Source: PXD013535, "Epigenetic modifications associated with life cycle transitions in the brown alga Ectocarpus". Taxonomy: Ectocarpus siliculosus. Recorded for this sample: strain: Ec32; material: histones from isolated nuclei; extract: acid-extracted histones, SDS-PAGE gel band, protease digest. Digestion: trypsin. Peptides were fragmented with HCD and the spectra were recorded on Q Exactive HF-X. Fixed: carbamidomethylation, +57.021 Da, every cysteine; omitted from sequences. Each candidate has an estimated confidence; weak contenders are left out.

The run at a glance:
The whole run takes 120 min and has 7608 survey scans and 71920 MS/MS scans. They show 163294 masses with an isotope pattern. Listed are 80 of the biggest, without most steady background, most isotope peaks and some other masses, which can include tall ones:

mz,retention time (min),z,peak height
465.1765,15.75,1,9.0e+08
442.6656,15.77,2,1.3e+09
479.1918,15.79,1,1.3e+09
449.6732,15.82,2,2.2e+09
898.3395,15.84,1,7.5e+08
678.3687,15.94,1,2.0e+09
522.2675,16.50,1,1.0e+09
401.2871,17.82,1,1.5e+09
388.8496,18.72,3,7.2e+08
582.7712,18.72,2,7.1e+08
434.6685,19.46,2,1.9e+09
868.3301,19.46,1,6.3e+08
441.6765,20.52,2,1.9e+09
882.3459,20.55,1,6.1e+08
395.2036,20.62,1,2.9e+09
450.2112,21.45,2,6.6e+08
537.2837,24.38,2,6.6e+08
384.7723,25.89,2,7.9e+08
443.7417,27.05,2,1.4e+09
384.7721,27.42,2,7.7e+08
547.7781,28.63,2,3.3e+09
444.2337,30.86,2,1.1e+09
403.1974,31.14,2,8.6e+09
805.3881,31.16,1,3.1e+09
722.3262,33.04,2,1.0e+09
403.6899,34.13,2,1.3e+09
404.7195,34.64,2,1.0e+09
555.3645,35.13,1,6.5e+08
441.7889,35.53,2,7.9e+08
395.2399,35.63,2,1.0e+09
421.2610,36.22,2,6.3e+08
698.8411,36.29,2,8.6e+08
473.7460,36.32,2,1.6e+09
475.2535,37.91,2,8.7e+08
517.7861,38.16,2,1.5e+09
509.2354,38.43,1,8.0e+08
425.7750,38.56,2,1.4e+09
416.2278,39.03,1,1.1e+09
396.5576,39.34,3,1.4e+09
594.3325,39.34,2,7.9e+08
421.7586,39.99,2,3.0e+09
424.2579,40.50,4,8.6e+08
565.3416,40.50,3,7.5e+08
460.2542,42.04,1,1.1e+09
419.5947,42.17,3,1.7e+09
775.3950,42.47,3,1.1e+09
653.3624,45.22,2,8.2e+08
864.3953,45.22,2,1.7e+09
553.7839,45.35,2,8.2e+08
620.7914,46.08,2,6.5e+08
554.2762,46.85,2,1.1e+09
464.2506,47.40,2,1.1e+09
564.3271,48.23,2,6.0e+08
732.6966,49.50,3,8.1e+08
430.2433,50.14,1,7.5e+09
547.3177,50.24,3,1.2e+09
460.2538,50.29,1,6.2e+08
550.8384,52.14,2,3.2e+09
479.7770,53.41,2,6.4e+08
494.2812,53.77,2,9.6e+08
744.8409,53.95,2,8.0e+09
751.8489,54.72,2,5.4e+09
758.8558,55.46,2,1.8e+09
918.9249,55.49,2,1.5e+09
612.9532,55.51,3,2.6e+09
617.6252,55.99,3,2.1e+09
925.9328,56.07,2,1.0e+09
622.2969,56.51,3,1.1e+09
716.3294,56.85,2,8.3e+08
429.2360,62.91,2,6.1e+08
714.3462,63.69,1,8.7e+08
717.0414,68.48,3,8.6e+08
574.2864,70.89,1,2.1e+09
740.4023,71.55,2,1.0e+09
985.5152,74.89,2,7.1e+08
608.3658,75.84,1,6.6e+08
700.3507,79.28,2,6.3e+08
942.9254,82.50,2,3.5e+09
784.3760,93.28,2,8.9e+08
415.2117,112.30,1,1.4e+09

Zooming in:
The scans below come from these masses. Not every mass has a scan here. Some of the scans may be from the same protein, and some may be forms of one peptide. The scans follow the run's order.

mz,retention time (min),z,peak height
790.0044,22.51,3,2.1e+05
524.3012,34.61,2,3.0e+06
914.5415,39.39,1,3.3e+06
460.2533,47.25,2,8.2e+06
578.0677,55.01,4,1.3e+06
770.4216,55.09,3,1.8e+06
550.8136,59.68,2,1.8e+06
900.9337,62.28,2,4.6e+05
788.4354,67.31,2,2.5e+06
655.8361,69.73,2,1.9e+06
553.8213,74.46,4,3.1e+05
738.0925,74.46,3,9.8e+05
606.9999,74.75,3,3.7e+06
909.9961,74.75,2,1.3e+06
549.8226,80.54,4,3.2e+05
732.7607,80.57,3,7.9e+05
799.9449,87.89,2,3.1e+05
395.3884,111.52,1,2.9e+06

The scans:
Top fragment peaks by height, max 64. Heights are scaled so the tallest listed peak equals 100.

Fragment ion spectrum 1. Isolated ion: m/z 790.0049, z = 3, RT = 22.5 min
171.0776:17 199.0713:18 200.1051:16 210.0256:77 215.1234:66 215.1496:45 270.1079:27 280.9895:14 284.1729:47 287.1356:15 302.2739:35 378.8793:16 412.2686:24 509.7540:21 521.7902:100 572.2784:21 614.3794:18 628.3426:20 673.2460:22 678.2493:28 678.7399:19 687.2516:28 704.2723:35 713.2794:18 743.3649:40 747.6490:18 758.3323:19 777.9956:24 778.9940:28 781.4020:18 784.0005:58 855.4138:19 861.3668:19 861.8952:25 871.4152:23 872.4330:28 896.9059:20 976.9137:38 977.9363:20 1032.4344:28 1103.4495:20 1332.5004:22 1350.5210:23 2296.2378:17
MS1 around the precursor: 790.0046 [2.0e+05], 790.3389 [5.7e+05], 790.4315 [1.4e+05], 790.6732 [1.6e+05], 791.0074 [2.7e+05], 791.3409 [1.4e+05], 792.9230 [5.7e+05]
Peak annotations:
m/z 284.1729: y2
m/z 412.2686: y3
m/z 628.3426: y5
m/z 743.3649: y6
m/z 509.7540: y8 2+
m/z 896.9059: y15 2+
m/z 976.9137: y16 2+
m/z 1350.5210: b12
m/z 1032.4344: y17-NH3 2+
m/z 199.0713: b2-H2O
m/z 270.1079: b3-H2O
m/z 1332.5004: b12-H2O
m/z 784.0005: precursor-H2O 3+
m/z 287.1356: internal-SAQ
Proposed peptides:
#1 ESAQCAKEDESDFQDTDKHK 90%
Protein: Uncharacterized protein (Esi_0430_0005, D8LN90)

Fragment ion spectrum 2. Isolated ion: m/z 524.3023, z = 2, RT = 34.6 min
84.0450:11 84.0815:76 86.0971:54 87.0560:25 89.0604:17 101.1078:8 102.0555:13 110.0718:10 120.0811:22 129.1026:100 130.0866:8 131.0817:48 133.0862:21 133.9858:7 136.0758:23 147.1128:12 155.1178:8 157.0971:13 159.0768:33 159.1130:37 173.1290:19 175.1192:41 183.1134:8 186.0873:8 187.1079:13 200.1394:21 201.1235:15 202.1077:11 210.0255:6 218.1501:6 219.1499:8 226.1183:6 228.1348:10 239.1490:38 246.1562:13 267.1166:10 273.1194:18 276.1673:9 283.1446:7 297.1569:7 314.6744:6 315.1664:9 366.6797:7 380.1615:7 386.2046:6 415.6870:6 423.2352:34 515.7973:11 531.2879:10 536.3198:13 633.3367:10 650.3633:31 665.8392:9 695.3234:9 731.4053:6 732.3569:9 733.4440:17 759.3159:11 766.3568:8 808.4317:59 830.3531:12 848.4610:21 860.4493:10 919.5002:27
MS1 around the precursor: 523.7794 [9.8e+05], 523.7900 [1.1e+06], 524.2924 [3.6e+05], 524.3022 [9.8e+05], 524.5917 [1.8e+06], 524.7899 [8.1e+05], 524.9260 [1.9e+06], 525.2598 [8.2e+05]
Peak annotations:
m/z 175.1192: y1
m/z 848.4610: y7
m/z 919.5002: y8
m/z 200.1394: b2
m/z 315.1664: b3
m/z 183.1134: b2-NH3
m/z 297.1569: b3-H2O
m/z 101.1078: a1
m/z 84.0450: immonium Q-NH3
m/z 84.0815: immonium K-NH3
m/z 86.0971: immonium L/I
m/z 120.0811: immonium F
Proposed peptides:
#1 KADGQFILR 98%
Protein: Uncharacterized protein (Esi_0430_0005, D8LN90)

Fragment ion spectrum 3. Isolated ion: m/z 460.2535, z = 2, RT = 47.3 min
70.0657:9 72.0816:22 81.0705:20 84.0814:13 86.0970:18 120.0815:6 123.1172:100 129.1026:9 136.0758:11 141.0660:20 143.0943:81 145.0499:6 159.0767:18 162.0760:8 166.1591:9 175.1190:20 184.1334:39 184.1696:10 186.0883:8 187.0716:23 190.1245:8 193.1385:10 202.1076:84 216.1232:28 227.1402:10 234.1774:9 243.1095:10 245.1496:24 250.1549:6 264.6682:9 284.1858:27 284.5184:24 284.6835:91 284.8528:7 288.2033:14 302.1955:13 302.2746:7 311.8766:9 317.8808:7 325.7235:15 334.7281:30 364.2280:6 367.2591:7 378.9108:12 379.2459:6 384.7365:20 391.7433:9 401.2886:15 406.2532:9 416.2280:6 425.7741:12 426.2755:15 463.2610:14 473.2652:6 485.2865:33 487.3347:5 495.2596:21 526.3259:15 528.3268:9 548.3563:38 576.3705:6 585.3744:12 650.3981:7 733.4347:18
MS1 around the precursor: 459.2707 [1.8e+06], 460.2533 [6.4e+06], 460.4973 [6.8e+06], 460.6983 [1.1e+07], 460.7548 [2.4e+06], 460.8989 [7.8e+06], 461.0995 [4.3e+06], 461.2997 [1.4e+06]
Peak annotations:
m/z 175.1190: y1
m/z 288.2033: y2
m/z 401.2886: y3
m/z 548.3563: y4
m/z 733.4347: y6
m/z 187.0716: b2
m/z 159.0767: a2
m/z 86.0970: immonium L/I
m/z 120.0815: immonium F
Proposed peptides:
#1 ADGQFILR 90%
Protein: Uncharacterized protein (Esi_0430_0005, D8LN90)

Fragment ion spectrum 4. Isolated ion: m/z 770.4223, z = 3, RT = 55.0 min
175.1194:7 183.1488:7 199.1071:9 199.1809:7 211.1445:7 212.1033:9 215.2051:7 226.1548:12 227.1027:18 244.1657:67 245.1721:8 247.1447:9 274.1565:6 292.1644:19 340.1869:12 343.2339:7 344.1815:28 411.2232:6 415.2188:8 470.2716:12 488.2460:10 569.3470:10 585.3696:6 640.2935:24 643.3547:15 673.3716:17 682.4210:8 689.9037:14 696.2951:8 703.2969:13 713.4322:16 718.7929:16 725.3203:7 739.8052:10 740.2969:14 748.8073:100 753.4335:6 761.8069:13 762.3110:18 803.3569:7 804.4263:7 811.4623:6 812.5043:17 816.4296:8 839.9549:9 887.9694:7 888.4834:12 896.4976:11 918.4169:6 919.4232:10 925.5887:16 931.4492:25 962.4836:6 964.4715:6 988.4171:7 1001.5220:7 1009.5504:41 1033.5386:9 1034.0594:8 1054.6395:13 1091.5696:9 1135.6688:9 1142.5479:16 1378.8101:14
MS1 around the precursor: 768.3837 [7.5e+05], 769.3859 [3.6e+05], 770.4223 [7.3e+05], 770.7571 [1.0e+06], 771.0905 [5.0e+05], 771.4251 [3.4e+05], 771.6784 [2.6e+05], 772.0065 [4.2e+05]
Peak annotations:
m/z 244.1657: y2
m/z 343.2339: y3
m/z 585.3696: y5
m/z 713.4322: y6
m/z 812.5043: y7
m/z 925.5887: y8
m/z 1054.6395: y9
m/z 1378.8101: y12
m/z 689.9037: y12 2+
m/z 804.4263: y14 2+
m/z 839.9549: y15 2+
m/z 896.4976: y16 2+
m/z 1009.5504: y18 2+
m/z 673.3716: y18 3+
m/z 292.1644: b2
m/z 816.4296: b7
m/z 931.4492: b8
m/z 1142.5479: b10
m/z 1033.5386: b18 2+
m/z 226.1548: y2-H2O
m/z 274.1565: b2-H2O
m/z 340.1869: internal-PEL
m/z 411.2232: internal-PELA
m/z 470.2716: internal-VQNK
m/z 640.2935: internal-PELAND
Proposed peptides:
#1 KYPELANDPNLELVQNKVPK 99%
Protein: Uncharacterized protein (Esi_0430_0005, D8LN90)

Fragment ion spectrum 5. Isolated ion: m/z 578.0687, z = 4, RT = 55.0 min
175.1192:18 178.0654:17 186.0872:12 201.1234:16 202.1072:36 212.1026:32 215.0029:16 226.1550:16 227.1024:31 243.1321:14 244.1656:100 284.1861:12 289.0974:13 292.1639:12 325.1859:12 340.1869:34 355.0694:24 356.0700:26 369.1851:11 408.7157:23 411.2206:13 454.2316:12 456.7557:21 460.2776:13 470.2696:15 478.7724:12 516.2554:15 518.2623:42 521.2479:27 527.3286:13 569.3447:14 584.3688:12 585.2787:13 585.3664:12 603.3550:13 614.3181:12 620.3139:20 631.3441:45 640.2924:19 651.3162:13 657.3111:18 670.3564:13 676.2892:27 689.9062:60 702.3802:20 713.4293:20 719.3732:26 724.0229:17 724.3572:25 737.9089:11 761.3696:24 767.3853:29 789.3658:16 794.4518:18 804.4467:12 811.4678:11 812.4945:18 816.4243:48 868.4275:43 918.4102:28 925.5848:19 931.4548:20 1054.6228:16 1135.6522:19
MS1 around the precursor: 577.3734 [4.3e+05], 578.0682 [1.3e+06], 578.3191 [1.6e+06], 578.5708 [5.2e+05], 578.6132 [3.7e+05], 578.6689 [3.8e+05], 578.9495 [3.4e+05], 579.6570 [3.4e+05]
The same neutral mass as scan 4, at another charge and at about the same time. Recurring here: scan 4's b8, y2, y5, y6, y7, y8, y9 and y12 2+.
Peak annotations:
m/z 244.1656: y2
m/z 585.3664: y5
m/z 713.4293: y6
m/z 812.4945: y7
m/z 925.5848: y8
m/z 1054.6228: y9
m/z 584.3688: y10 2+
m/z 689.9062: y12 2+
m/z 460.2776: y12 3+
m/z 804.4467: y14 2+
m/z 292.1639: b2
m/z 518.2623: b4
m/z 631.3441: b5
m/z 702.3802: b6
m/z 816.4243: b7
m/z 408.7157: b7 2+
m/z 931.4548: b8
m/z 226.1550: y2-H2O
m/z 614.3181: b5-NH3
m/z 325.1859: internal-PNL
m/z 340.1869: internal-PEL
m/z 411.2206: internal-PELA
m/z 454.2316: internal-PNLE
m/z 470.2696: internal-VQNK
m/z 640.2924: internal-PELAND
Proposed peptides:
#1 KYPELANDPNLELVQNKVPK 99%
Protein: Uncharacterized protein (Esi_0430_0005, D8LN90)

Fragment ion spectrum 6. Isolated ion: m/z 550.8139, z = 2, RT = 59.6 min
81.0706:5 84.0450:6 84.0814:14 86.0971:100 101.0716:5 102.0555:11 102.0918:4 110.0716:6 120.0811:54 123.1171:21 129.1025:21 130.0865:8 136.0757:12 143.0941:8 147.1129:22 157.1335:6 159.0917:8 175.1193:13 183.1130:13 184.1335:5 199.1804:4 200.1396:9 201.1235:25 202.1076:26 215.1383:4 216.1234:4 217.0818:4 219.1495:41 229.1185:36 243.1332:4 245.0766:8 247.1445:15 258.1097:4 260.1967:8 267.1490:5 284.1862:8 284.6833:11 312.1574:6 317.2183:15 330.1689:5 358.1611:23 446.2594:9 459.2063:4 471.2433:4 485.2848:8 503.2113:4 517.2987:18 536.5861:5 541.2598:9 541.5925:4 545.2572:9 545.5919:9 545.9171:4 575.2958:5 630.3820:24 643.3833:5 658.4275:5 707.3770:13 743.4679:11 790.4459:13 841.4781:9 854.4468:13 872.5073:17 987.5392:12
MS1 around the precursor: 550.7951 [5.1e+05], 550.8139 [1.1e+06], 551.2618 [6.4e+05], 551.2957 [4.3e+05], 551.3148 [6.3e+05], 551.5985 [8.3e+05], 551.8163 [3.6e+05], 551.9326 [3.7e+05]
Peak annotations:
m/z 147.1129: y1
m/z 260.1967: y2
m/z 317.2183: y3
m/z 446.2594: y4
m/z 517.2987: y5
m/z 630.3820: y6
m/z 743.4679: y7
m/z 872.5073: y8
m/z 987.5392: y9
m/z 229.1185: b2
m/z 358.1611: b3
m/z 471.2433: b4
m/z 129.1025: y1-H2O
m/z 130.0865: y1-NH3
m/z 201.1235: a2
m/z 330.1689: a3
m/z 215.1383: internal-EL-CO
m/z 217.0818: internal-DE-CO
m/z 243.1332: internal-EL
m/z 245.0766: internal-DE
m/z 258.1097: internal-AEG
m/z 84.0450: immonium E-H2O
m/z 84.0814: immonium K-NH3
m/z 86.0971: immonium L/I
m/z 102.0555: immonium E
Proposed peptides:
#1 LDELLAEGIK 99%
Protein: Uncharacterized protein (Esi_0430_0005, D8LN90)

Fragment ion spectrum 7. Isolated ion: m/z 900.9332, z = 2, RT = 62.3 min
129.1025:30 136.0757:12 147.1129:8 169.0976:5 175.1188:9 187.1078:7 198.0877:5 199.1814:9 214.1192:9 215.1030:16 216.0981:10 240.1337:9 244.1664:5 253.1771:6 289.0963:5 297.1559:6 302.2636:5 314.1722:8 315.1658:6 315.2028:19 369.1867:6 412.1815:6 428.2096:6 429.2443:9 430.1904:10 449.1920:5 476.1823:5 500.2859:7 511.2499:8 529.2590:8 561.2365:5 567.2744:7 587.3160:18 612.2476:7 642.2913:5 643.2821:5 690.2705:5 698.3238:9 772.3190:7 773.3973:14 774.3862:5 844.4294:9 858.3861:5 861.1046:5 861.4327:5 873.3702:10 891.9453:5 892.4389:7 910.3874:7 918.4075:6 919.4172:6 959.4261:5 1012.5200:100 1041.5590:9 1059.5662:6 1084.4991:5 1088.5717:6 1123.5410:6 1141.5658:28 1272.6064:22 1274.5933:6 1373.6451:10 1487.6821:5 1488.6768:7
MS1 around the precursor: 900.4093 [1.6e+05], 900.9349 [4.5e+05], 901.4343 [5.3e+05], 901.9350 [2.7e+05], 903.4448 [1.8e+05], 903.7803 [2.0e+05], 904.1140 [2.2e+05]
Peak annotations:
m/z 147.1129: y1
m/z 315.2028: y3
m/z 429.2443: y4
m/z 500.2859: y5
m/z 587.3160: y6
m/z 773.3973: y7
m/z 844.4294: y8
m/z 1012.5200: y10
m/z 1141.5658: y11
m/z 1272.6064: y12
m/z 1373.6451: y13
m/z 1487.6821: y14
m/z 215.1030: b2
m/z 314.1722: b3
m/z 428.2096: b4
m/z 529.2590: b5
m/z 129.1025: y1-H2O
m/z 1123.5410: y11-H2O
m/z 511.2499: b5-H2O
m/z 642.2913: b6-H2O
m/z 643.2821: b6-NH3
m/z 772.3190: b7-NH3
m/z 187.1078: a2
m/z 169.0976: internal-PA
m/z 198.0877: internal-NT-H2O
m/z 214.1192: internal-VN
m/z 216.0981: internal-NT
m/z 240.1337: internal-PAA
m/z 297.1559: internal-VNT-H2O
m/z 315.1658: internal-VNT
m/z 430.1904: internal-DVNT
m/z 476.1823: internal-NTME
m/z 1488.6768: y14 isotope
Proposed peptides:
#1 VDVNTMEPAAWSANPAK 99%
Protein: Uncharacterized protein (Esi_0430_0005, D8LN90)

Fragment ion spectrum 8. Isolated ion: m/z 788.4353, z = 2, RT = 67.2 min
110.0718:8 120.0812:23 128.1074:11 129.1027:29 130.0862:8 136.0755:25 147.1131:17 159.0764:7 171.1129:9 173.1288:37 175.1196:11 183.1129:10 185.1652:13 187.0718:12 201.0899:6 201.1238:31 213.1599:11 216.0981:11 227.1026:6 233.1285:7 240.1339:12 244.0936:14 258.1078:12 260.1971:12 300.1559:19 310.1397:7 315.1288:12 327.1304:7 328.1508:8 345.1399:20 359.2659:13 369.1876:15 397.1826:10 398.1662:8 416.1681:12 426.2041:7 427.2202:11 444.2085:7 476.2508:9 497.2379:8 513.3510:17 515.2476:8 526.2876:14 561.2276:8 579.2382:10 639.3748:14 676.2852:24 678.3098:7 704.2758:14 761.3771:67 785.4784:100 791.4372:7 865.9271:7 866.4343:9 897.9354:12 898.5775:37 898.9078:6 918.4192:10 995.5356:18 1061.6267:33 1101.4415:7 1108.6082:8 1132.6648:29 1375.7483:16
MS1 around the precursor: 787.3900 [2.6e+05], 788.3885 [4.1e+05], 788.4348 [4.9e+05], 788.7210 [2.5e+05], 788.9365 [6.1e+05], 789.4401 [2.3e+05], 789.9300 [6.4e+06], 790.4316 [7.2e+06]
Peak annotations:
m/z 147.1131: y1
m/z 260.1971: y2
m/z 359.2659: y3
m/z 785.4784: y7
m/z 1061.6267: y9
m/z 1132.6648: y10
m/z 1375.7483: y13
m/z 201.1238: b2
m/z 444.2085: b5
m/z 515.2476: b6
m/z 678.3098: b7
m/z 129.1027: y1-H2O
m/z 130.0862: y1-NH3
m/z 183.1129: b2-H2O
m/z 240.1339: b3-H2O
m/z 426.2041: b5-H2O
m/z 497.2379: b6-H2O
m/z 173.1288: a2
m/z 159.0764: internal-TG
m/z 185.1652: internal-VL-CO
m/z 187.0718: internal-GE
m/z 213.1599: internal-VL
m/z 216.0981: internal-TGG
m/z 227.1026: internal-PE
m/z 244.0936: internal-GGE
m/z 258.1078: internal-GEA
m/z 310.1397: internal-PET-H2O
m/z 315.1288: internal-GGEA
m/z 328.1508: internal-PET
m/z 345.1399: internal-TGGE
m/z 427.2202: internal-PETV
m/z 526.2876: internal-PETVV
m/z 639.3748: internal-PETVVL
m/z 136.0755: immonium Y
Proposed peptides:
#1 VTGGEAYLPETVVLK 99%
Protein: Uncharacterized protein (Esi_0430_0005, D8LN90)

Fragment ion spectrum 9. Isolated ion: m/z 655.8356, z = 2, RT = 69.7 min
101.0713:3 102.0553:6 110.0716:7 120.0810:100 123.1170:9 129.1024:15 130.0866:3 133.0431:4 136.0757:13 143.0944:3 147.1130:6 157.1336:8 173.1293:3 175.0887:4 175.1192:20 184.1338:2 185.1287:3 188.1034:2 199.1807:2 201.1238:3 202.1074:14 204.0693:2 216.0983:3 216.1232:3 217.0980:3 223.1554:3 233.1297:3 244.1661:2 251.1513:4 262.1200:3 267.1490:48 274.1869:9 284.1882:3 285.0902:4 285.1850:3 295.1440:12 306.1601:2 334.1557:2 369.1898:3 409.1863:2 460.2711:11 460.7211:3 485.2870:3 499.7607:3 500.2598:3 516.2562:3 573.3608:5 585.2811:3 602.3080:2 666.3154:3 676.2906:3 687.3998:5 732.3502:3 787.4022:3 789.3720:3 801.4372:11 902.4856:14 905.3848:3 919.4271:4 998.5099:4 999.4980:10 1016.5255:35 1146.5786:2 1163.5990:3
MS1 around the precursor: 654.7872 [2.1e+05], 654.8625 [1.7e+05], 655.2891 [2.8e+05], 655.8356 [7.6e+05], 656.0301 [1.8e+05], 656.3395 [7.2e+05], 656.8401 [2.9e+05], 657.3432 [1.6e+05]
Peak annotations:
m/z 175.1192: y1
m/z 274.1869: y2
m/z 460.2711: y3
m/z 573.3608: y4
m/z 687.3998: y5
m/z 801.4372: y6
m/z 902.4856: y7
m/z 1016.5255: y8
m/z 1163.5990: y9
m/z 295.1440: b2
m/z 409.1863: b3
m/z 998.5099: y8-H2O
m/z 999.4980: y8-NH3
m/z 499.7607: y8-H2O 2+
m/z 500.2598: y8-NH3 2+
m/z 1146.5786: y9-NH3
m/z 267.1490: a2
m/z 188.1034: internal-NT-CO
m/z 216.0983: internal-NT
m/z 262.1200: internal-FN
m/z 120.0810: immonium F
Proposed peptides:
#1 FFNTNNLWVR 99%
Protein: Uncharacterized protein (Esi_0430_0005, D8LN90)

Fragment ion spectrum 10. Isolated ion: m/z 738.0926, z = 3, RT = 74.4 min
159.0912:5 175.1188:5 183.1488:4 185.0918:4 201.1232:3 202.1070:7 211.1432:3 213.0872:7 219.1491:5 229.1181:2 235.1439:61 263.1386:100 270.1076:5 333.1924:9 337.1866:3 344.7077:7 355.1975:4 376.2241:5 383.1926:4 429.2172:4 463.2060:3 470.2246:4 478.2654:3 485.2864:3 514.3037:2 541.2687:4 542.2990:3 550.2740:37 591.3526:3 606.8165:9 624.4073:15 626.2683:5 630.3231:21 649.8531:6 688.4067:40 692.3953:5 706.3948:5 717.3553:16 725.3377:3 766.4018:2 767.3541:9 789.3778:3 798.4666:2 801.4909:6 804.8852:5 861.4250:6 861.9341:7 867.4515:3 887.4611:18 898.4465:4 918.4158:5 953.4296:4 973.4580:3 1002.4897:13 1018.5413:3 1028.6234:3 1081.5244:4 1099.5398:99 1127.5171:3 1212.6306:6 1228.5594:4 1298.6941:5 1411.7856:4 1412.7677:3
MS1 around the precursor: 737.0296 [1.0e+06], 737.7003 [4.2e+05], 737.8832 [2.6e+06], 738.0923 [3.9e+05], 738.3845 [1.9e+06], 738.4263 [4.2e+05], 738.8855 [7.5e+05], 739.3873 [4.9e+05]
Peak annotations:
m/z 478.2654: y4
m/z 591.3526: y5
m/z 688.4067: y6
m/z 344.7077: y6 2+
m/z 801.4909: y7
m/z 1028.6234: y10
m/z 229.1181: b2
m/z 798.4666: b7
m/z 1298.6941: b13
m/z 649.8531: b13 2+
m/z 1411.7856: b14
m/z 706.3948: b14 2+
m/z 624.4073: y6-CH4SO
m/z 201.1232: a2
Proposed peptides:
#1 LDKLKEAIDASGGLIPLAM(+15.99)IK 90%
Protein: Uncharacterized protein (Esi_0430_0005, D8LN90)

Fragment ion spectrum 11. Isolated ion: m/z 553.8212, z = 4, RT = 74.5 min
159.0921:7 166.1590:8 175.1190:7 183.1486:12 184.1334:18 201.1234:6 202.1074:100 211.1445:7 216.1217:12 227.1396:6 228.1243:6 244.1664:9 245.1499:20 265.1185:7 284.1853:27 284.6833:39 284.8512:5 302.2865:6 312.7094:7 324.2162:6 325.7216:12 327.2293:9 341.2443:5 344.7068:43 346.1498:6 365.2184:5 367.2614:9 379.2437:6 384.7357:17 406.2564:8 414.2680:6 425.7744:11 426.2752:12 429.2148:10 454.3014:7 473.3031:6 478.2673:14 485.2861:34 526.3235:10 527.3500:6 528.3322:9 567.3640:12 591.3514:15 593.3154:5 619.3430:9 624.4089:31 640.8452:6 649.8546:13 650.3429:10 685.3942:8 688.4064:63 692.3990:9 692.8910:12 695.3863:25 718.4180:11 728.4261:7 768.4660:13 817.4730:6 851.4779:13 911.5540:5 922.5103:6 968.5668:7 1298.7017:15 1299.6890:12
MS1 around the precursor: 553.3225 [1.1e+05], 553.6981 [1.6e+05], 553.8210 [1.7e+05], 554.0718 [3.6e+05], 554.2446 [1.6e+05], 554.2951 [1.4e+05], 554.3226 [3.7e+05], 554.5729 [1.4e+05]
Same neutral mass as scan 10, at another charge and at about the same time. Shared peaks include scan 10's b13, b13 2+, y4, y5, y6 and y6 2+.
Peak annotations:
m/z 478.2673: y4
m/z 591.3514: y5
m/z 688.4064: y6
m/z 344.7068: y6 2+
m/z 911.5540: b8
m/z 1298.7017: b13
m/z 649.8546: b13 2+
m/z 414.2680: y4-CH4SO
m/z 624.4089: y6-CH4SO
m/z 312.7094: y6-CH4SO 2+
m/z 227.1396: b4-NH3 2+
m/z 640.8452: b13-H2O 2+
m/z 201.1234: a2
m/z 429.2148: internal-PLAM(+15.99)
Proposed peptides:
#1 LDKLKEAIDASGGLIPLAM(+15.99)IK 90%
Protein: Uncharacterized protein (Esi_0430_0005, D8LN90)

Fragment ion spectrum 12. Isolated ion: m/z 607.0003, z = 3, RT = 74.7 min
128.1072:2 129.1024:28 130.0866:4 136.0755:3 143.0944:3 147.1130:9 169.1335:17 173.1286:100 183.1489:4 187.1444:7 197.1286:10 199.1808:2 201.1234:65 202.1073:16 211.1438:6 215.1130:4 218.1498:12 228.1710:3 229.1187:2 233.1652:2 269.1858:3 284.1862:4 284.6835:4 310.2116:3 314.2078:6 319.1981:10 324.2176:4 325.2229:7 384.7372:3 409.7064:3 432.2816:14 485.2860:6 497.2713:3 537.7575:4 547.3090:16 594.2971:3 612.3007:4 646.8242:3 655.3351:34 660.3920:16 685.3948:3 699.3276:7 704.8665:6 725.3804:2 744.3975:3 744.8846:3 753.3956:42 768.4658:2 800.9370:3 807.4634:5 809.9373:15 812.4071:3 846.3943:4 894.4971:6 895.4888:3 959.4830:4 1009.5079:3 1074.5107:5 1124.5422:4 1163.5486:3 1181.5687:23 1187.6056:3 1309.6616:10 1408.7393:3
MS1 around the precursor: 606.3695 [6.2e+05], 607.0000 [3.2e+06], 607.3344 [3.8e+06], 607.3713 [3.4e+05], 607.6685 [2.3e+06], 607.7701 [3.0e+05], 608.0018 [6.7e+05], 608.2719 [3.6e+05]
Peak annotations:
m/z 147.1130: y1
m/z 218.1498: y2
m/z 319.1981: y3
m/z 432.2816: y4
m/z 547.3090: y5
m/z 660.3920: y6
m/z 807.4634: y7
m/z 894.4971: y8
m/z 1124.5422: y10
m/z 1181.5687: y11
m/z 1309.6616: y12
m/z 655.3351: y12 2+
m/z 1408.7393: y13
m/z 704.8665: y13 2+
m/z 753.3956: y14 2+
m/z 809.9373: y15 2+
m/z 201.1234: b2
m/z 314.2078: b3
m/z 129.1024: y1-H2O
m/z 130.0866: y1-NH3
m/z 1163.5486: y11-H2O
m/z 646.8242: y12-NH3 2+
m/z 744.3975: y14-H2O 2+
m/z 744.8846: y14-NH3 2+
m/z 800.9370: y15-H2O 2+
m/z 173.1286: a2
m/z 169.1335: internal-PV-CO
m/z 183.1489: internal-LP-CO
m/z 197.1286: internal-PV
m/z 211.1438: internal-LP
m/z 228.1710: internal-VK
m/z 229.1187: internal-LD
m/z 310.2116: internal-LPV
m/z 325.2229: internal-PVK
m/z 497.2713: internal-PVKGD
m/z 612.3007: internal-PVKGDD
Proposed peptides:
#1 SLLPVKGDDSFLDLTAK 99%
Protein: Uncharacterized protein (Esi_0430_0005, D8LN90)

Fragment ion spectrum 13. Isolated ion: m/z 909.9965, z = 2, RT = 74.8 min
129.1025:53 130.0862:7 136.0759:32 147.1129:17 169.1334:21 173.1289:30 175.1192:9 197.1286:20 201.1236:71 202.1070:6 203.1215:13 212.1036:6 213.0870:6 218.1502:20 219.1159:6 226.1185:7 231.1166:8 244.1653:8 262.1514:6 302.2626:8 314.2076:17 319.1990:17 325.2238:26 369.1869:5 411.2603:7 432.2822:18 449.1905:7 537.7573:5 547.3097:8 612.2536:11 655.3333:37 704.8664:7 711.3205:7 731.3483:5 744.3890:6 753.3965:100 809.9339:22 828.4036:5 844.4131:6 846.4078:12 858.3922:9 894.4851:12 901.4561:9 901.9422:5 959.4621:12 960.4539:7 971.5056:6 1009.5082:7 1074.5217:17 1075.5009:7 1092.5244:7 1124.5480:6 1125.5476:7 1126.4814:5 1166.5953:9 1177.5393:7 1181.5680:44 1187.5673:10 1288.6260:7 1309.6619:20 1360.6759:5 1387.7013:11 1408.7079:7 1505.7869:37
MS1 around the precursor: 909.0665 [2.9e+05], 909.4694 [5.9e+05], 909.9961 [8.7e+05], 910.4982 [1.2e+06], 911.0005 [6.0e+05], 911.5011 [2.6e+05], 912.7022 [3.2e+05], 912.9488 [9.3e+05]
The same neutral mass as scan 12, at another charge and at about the same time. Shared peaks include scan 12's y8, y10, y11, y12, y12 2+, y13 2+, y14 2+ and y15 2+.
Peak annotations:
m/z 147.1129: y1
m/z 218.1502: y2
m/z 319.1990: y3
m/z 432.2822: y4
m/z 547.3097: y5
m/z 894.4851: y8
m/z 1124.5480: y10
m/z 1181.5680: y11
m/z 1309.6619: y12
m/z 655.3333: y12 2+
m/z 704.8664: y13 2+
m/z 1505.7869: y14
m/z 753.3965: y14 2+
m/z 809.9339: y15 2+
m/z 201.1236: b2
m/z 314.2076: b3
m/z 411.2603: b4
m/z 1387.7013: b13
m/z 129.1025: y1-H2O
m/z 130.0862: y1-NH3
m/z 744.3890: y14-H2O 2+
m/z 173.1289: a2
m/z 169.1334: internal-PV-CO
m/z 197.1286: internal-PV
m/z 325.2238: internal-PVK
m/z 1125.5476: y10 isotope
Proposed peptides:
#1 SLLPVKGDDSFLDLTAK 99%
Protein: Uncharacterized protein (Esi_0430_0005, D8LN90)

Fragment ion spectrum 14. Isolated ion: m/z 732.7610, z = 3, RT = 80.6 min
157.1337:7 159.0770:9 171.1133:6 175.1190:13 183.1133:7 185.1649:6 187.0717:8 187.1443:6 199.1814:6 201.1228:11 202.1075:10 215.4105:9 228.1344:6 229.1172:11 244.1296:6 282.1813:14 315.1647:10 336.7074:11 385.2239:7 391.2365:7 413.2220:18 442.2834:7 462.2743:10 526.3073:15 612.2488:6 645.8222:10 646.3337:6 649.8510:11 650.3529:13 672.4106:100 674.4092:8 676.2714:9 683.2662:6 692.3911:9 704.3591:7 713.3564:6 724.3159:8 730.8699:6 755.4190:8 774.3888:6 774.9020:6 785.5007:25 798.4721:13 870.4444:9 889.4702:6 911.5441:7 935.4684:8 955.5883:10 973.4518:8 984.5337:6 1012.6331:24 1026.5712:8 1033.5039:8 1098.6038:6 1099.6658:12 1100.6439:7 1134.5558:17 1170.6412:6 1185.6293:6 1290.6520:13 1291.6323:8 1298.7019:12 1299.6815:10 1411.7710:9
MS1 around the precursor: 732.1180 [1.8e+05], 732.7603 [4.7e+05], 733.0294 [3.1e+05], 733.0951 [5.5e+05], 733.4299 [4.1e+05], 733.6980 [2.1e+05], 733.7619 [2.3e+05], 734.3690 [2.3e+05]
Against scan 11, this peptide measures about 15.99 Da lighter. Recurring here: that scan's b8, b13 and b13 2+. Moved by the same mass, divided by the ion's charge: that scan's y4 to 462.2743, y6 to 672.4106, y6 2+ to 336.7074.
Peak annotations:
m/z 391.2365: y3
m/z 462.2743: y4
m/z 672.4106: y6
m/z 336.7074: y6 2+
m/z 785.5007: y7
m/z 955.5883: y9
m/z 1012.6331: y10
m/z 1099.6658: y11
m/z 229.1172: b2
m/z 798.4721: b7
m/z 911.5441: b8
m/z 1026.5712: b9
m/z 1298.7019: b13
m/z 649.8510: b13 2+
m/z 1411.7710: b14
m/z 201.1228: a2
m/z 159.0770: internal-AS
m/z 171.1133: internal-GL
m/z 187.0717: internal-DA
m/z 228.1344: internal-GGL
m/z 244.1296: internal-DK
m/z 282.1813: internal-PLA
m/z 315.1647: internal-SGGL
m/z 413.2220: internal-PLAM
m/z 526.3073: internal-PLAMI
m/z 650.3529: b13 2+ isotope
Proposed peptides:
#1 LDKLKEAIDASGGLIPLAMIK 99%
Protein: Uncharacterized protein (Esi_0430_0005, D8LN90)
Likely interfering peptide: YSQGNVSAVGVTYDGHTALTR, charge 3, m/z 732.70; its peaks: y1 175.1190, y7 755.4190, y8 870.4444, y9 1033.5039, y10 1134.5558

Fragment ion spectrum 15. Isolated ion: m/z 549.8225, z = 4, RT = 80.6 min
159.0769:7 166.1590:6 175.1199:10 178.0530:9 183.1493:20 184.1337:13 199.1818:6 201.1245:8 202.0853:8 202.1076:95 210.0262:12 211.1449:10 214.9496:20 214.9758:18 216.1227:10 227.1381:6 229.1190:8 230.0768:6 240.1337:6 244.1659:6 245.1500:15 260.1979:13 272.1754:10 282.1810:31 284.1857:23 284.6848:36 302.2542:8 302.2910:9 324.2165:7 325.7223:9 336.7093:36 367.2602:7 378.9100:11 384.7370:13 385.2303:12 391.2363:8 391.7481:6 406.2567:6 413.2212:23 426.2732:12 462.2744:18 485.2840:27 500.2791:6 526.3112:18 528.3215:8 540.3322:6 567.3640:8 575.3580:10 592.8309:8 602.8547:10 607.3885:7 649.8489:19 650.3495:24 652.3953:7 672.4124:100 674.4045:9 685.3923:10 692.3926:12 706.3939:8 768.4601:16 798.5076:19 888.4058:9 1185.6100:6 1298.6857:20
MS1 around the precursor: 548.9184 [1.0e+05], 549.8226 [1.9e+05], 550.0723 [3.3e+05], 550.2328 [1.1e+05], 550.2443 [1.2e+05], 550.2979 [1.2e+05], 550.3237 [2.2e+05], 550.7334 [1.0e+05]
Same neutral mass as scan 14, in a different charge state and at about the same time. The peaks in common include that scan's b2, b13, b13 2+, y3, y4, y6 and y6 2+.
Peak annotations:
m/z 260.1979: y2
m/z 391.2363: y3
m/z 462.2744: y4
m/z 575.3580: y5
m/z 672.4124: y6
m/z 336.7093: y6 2+
m/z 229.1190: b2
m/z 592.8309: b11 2+
m/z 1298.6857: b13
m/z 649.8489: b13 2+
m/z 706.3939: b14 2+
m/z 768.4601: y7-NH3
m/z 384.7370: y7-NH3 2+
m/z 227.1381: b4-NH3 2+
m/z 201.1245: a2
m/z 282.1810: internal-PLA
m/z 413.2212: internal-PLAM
m/z 650.3495: b13 2+ isotope
Proposed peptides:
#1 LDKLKEAIDASGGLIPLAMIK 90%
Protein: Uncharacterized protein (Esi_0430_0005, D8LN90)

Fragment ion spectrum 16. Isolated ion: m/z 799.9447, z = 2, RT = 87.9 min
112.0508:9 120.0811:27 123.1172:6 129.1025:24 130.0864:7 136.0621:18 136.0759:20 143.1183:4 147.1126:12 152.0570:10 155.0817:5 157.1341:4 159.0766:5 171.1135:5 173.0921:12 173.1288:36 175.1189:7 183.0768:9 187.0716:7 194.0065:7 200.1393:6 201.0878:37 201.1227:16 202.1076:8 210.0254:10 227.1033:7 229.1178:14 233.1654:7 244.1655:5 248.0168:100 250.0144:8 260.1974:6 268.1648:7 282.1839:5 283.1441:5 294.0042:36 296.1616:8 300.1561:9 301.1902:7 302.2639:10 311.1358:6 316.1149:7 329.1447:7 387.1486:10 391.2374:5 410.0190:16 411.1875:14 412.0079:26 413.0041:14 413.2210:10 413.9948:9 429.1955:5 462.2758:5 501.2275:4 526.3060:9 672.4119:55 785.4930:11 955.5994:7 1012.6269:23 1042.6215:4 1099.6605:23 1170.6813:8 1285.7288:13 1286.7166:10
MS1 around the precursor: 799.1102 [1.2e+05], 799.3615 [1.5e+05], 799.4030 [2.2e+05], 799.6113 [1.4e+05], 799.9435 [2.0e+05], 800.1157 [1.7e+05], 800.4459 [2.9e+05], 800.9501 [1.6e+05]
Against scan 15, the neutral mass is about 597.39 Da lighter. Recurring here: that scan's y2, y3, y4 and y6.
Peak annotations:
m/z 147.1126: y1
m/z 260.1974: y2
m/z 391.2374: y3
m/z 462.2758: y4
m/z 672.4119: y6
m/z 785.4930: y7
m/z 955.5994: y9
m/z 1012.6269: y10
m/z 1099.6605: y11
m/z 1170.6813: y12
m/z 1285.7288: y13
m/z 201.0878: b2
m/z 429.1955: b4
m/z 129.1025: y1-H2O
m/z 130.0864: y1-NH3
m/z 183.0768: b2-H2O
m/z 296.1616: b3-H2O
m/z 411.1875: b4-H2O
m/z 173.0921: a2
m/z 282.1839: internal-PLA
m/z 300.1561: internal-AID
m/z 413.2210: internal-PLAM
m/z 526.3060: internal-PLAMI
Proposed peptides:
#1 EAIDASGGLIPLAMIK 99%
Protein: Uncharacterized protein (Esi_0430_0005, D8LN90)

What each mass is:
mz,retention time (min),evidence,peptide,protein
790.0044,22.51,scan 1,ESAQCAKEDESDFQDTDKHK,Uncharacterized protein (D8LN90)
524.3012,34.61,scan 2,KADGQFILR,Uncharacterized protein (D8LN90)
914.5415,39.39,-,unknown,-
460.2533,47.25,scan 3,ADGQFILR,Uncharacterized protein (D8LN90)
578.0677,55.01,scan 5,KYPELANDPNLELVQNKVPK,Uncharacterized protein (D8LN90)
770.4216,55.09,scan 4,KYPELANDPNLELVQNKVPK,Uncharacterized protein (D8LN90)
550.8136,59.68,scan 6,LDELLAEGIK,Uncharacterized protein (D8LN90)
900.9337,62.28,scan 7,VDVNTMEPAAWSANPAK,Uncharacterized protein (D8LN90)
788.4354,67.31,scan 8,VTGGEAYLPETVVLK,Uncharacterized protein (D8LN90)
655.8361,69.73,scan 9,FFNTNNLWVR,Uncharacterized protein (D8LN90)
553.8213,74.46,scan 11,LDKLKEAIDASGGLIPLAM(+15.99)IK,Uncharacterized protein (D8LN90)
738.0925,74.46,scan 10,LDKLKEAIDASGGLIPLAM(+15.99)IK,Uncharacterized protein (D8LN90)
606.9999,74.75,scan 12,SLLPVKGDDSFLDLTAK,Uncharacterized protein (D8LN90)
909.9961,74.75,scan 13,SLLPVKGDDSFLDLTAK,Uncharacterized protein (D8LN90)
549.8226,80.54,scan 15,LDKLKEAIDASGGLIPLAMIK,Uncharacterized protein (D8LN90)
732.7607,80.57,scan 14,LDKLKEAIDASGGLIPLAMIK,Uncharacterized protein (D8LN90)
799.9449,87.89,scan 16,EAIDASGGLIPLAMIK,Uncharacterized protein (D8LN90)
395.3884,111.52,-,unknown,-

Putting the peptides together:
- Scans 1, 2, 3, 4, 5, 6, 7, 8, 9, 10, 11, 12, 13, 14, 15 and 16: 11 peptides of Uncharacterized protein (Esi_0430_0005, D8LN90). These scans cover residues 70-84, 100-116, 149-185, 205-214 and 264-323 of its 1071 residues.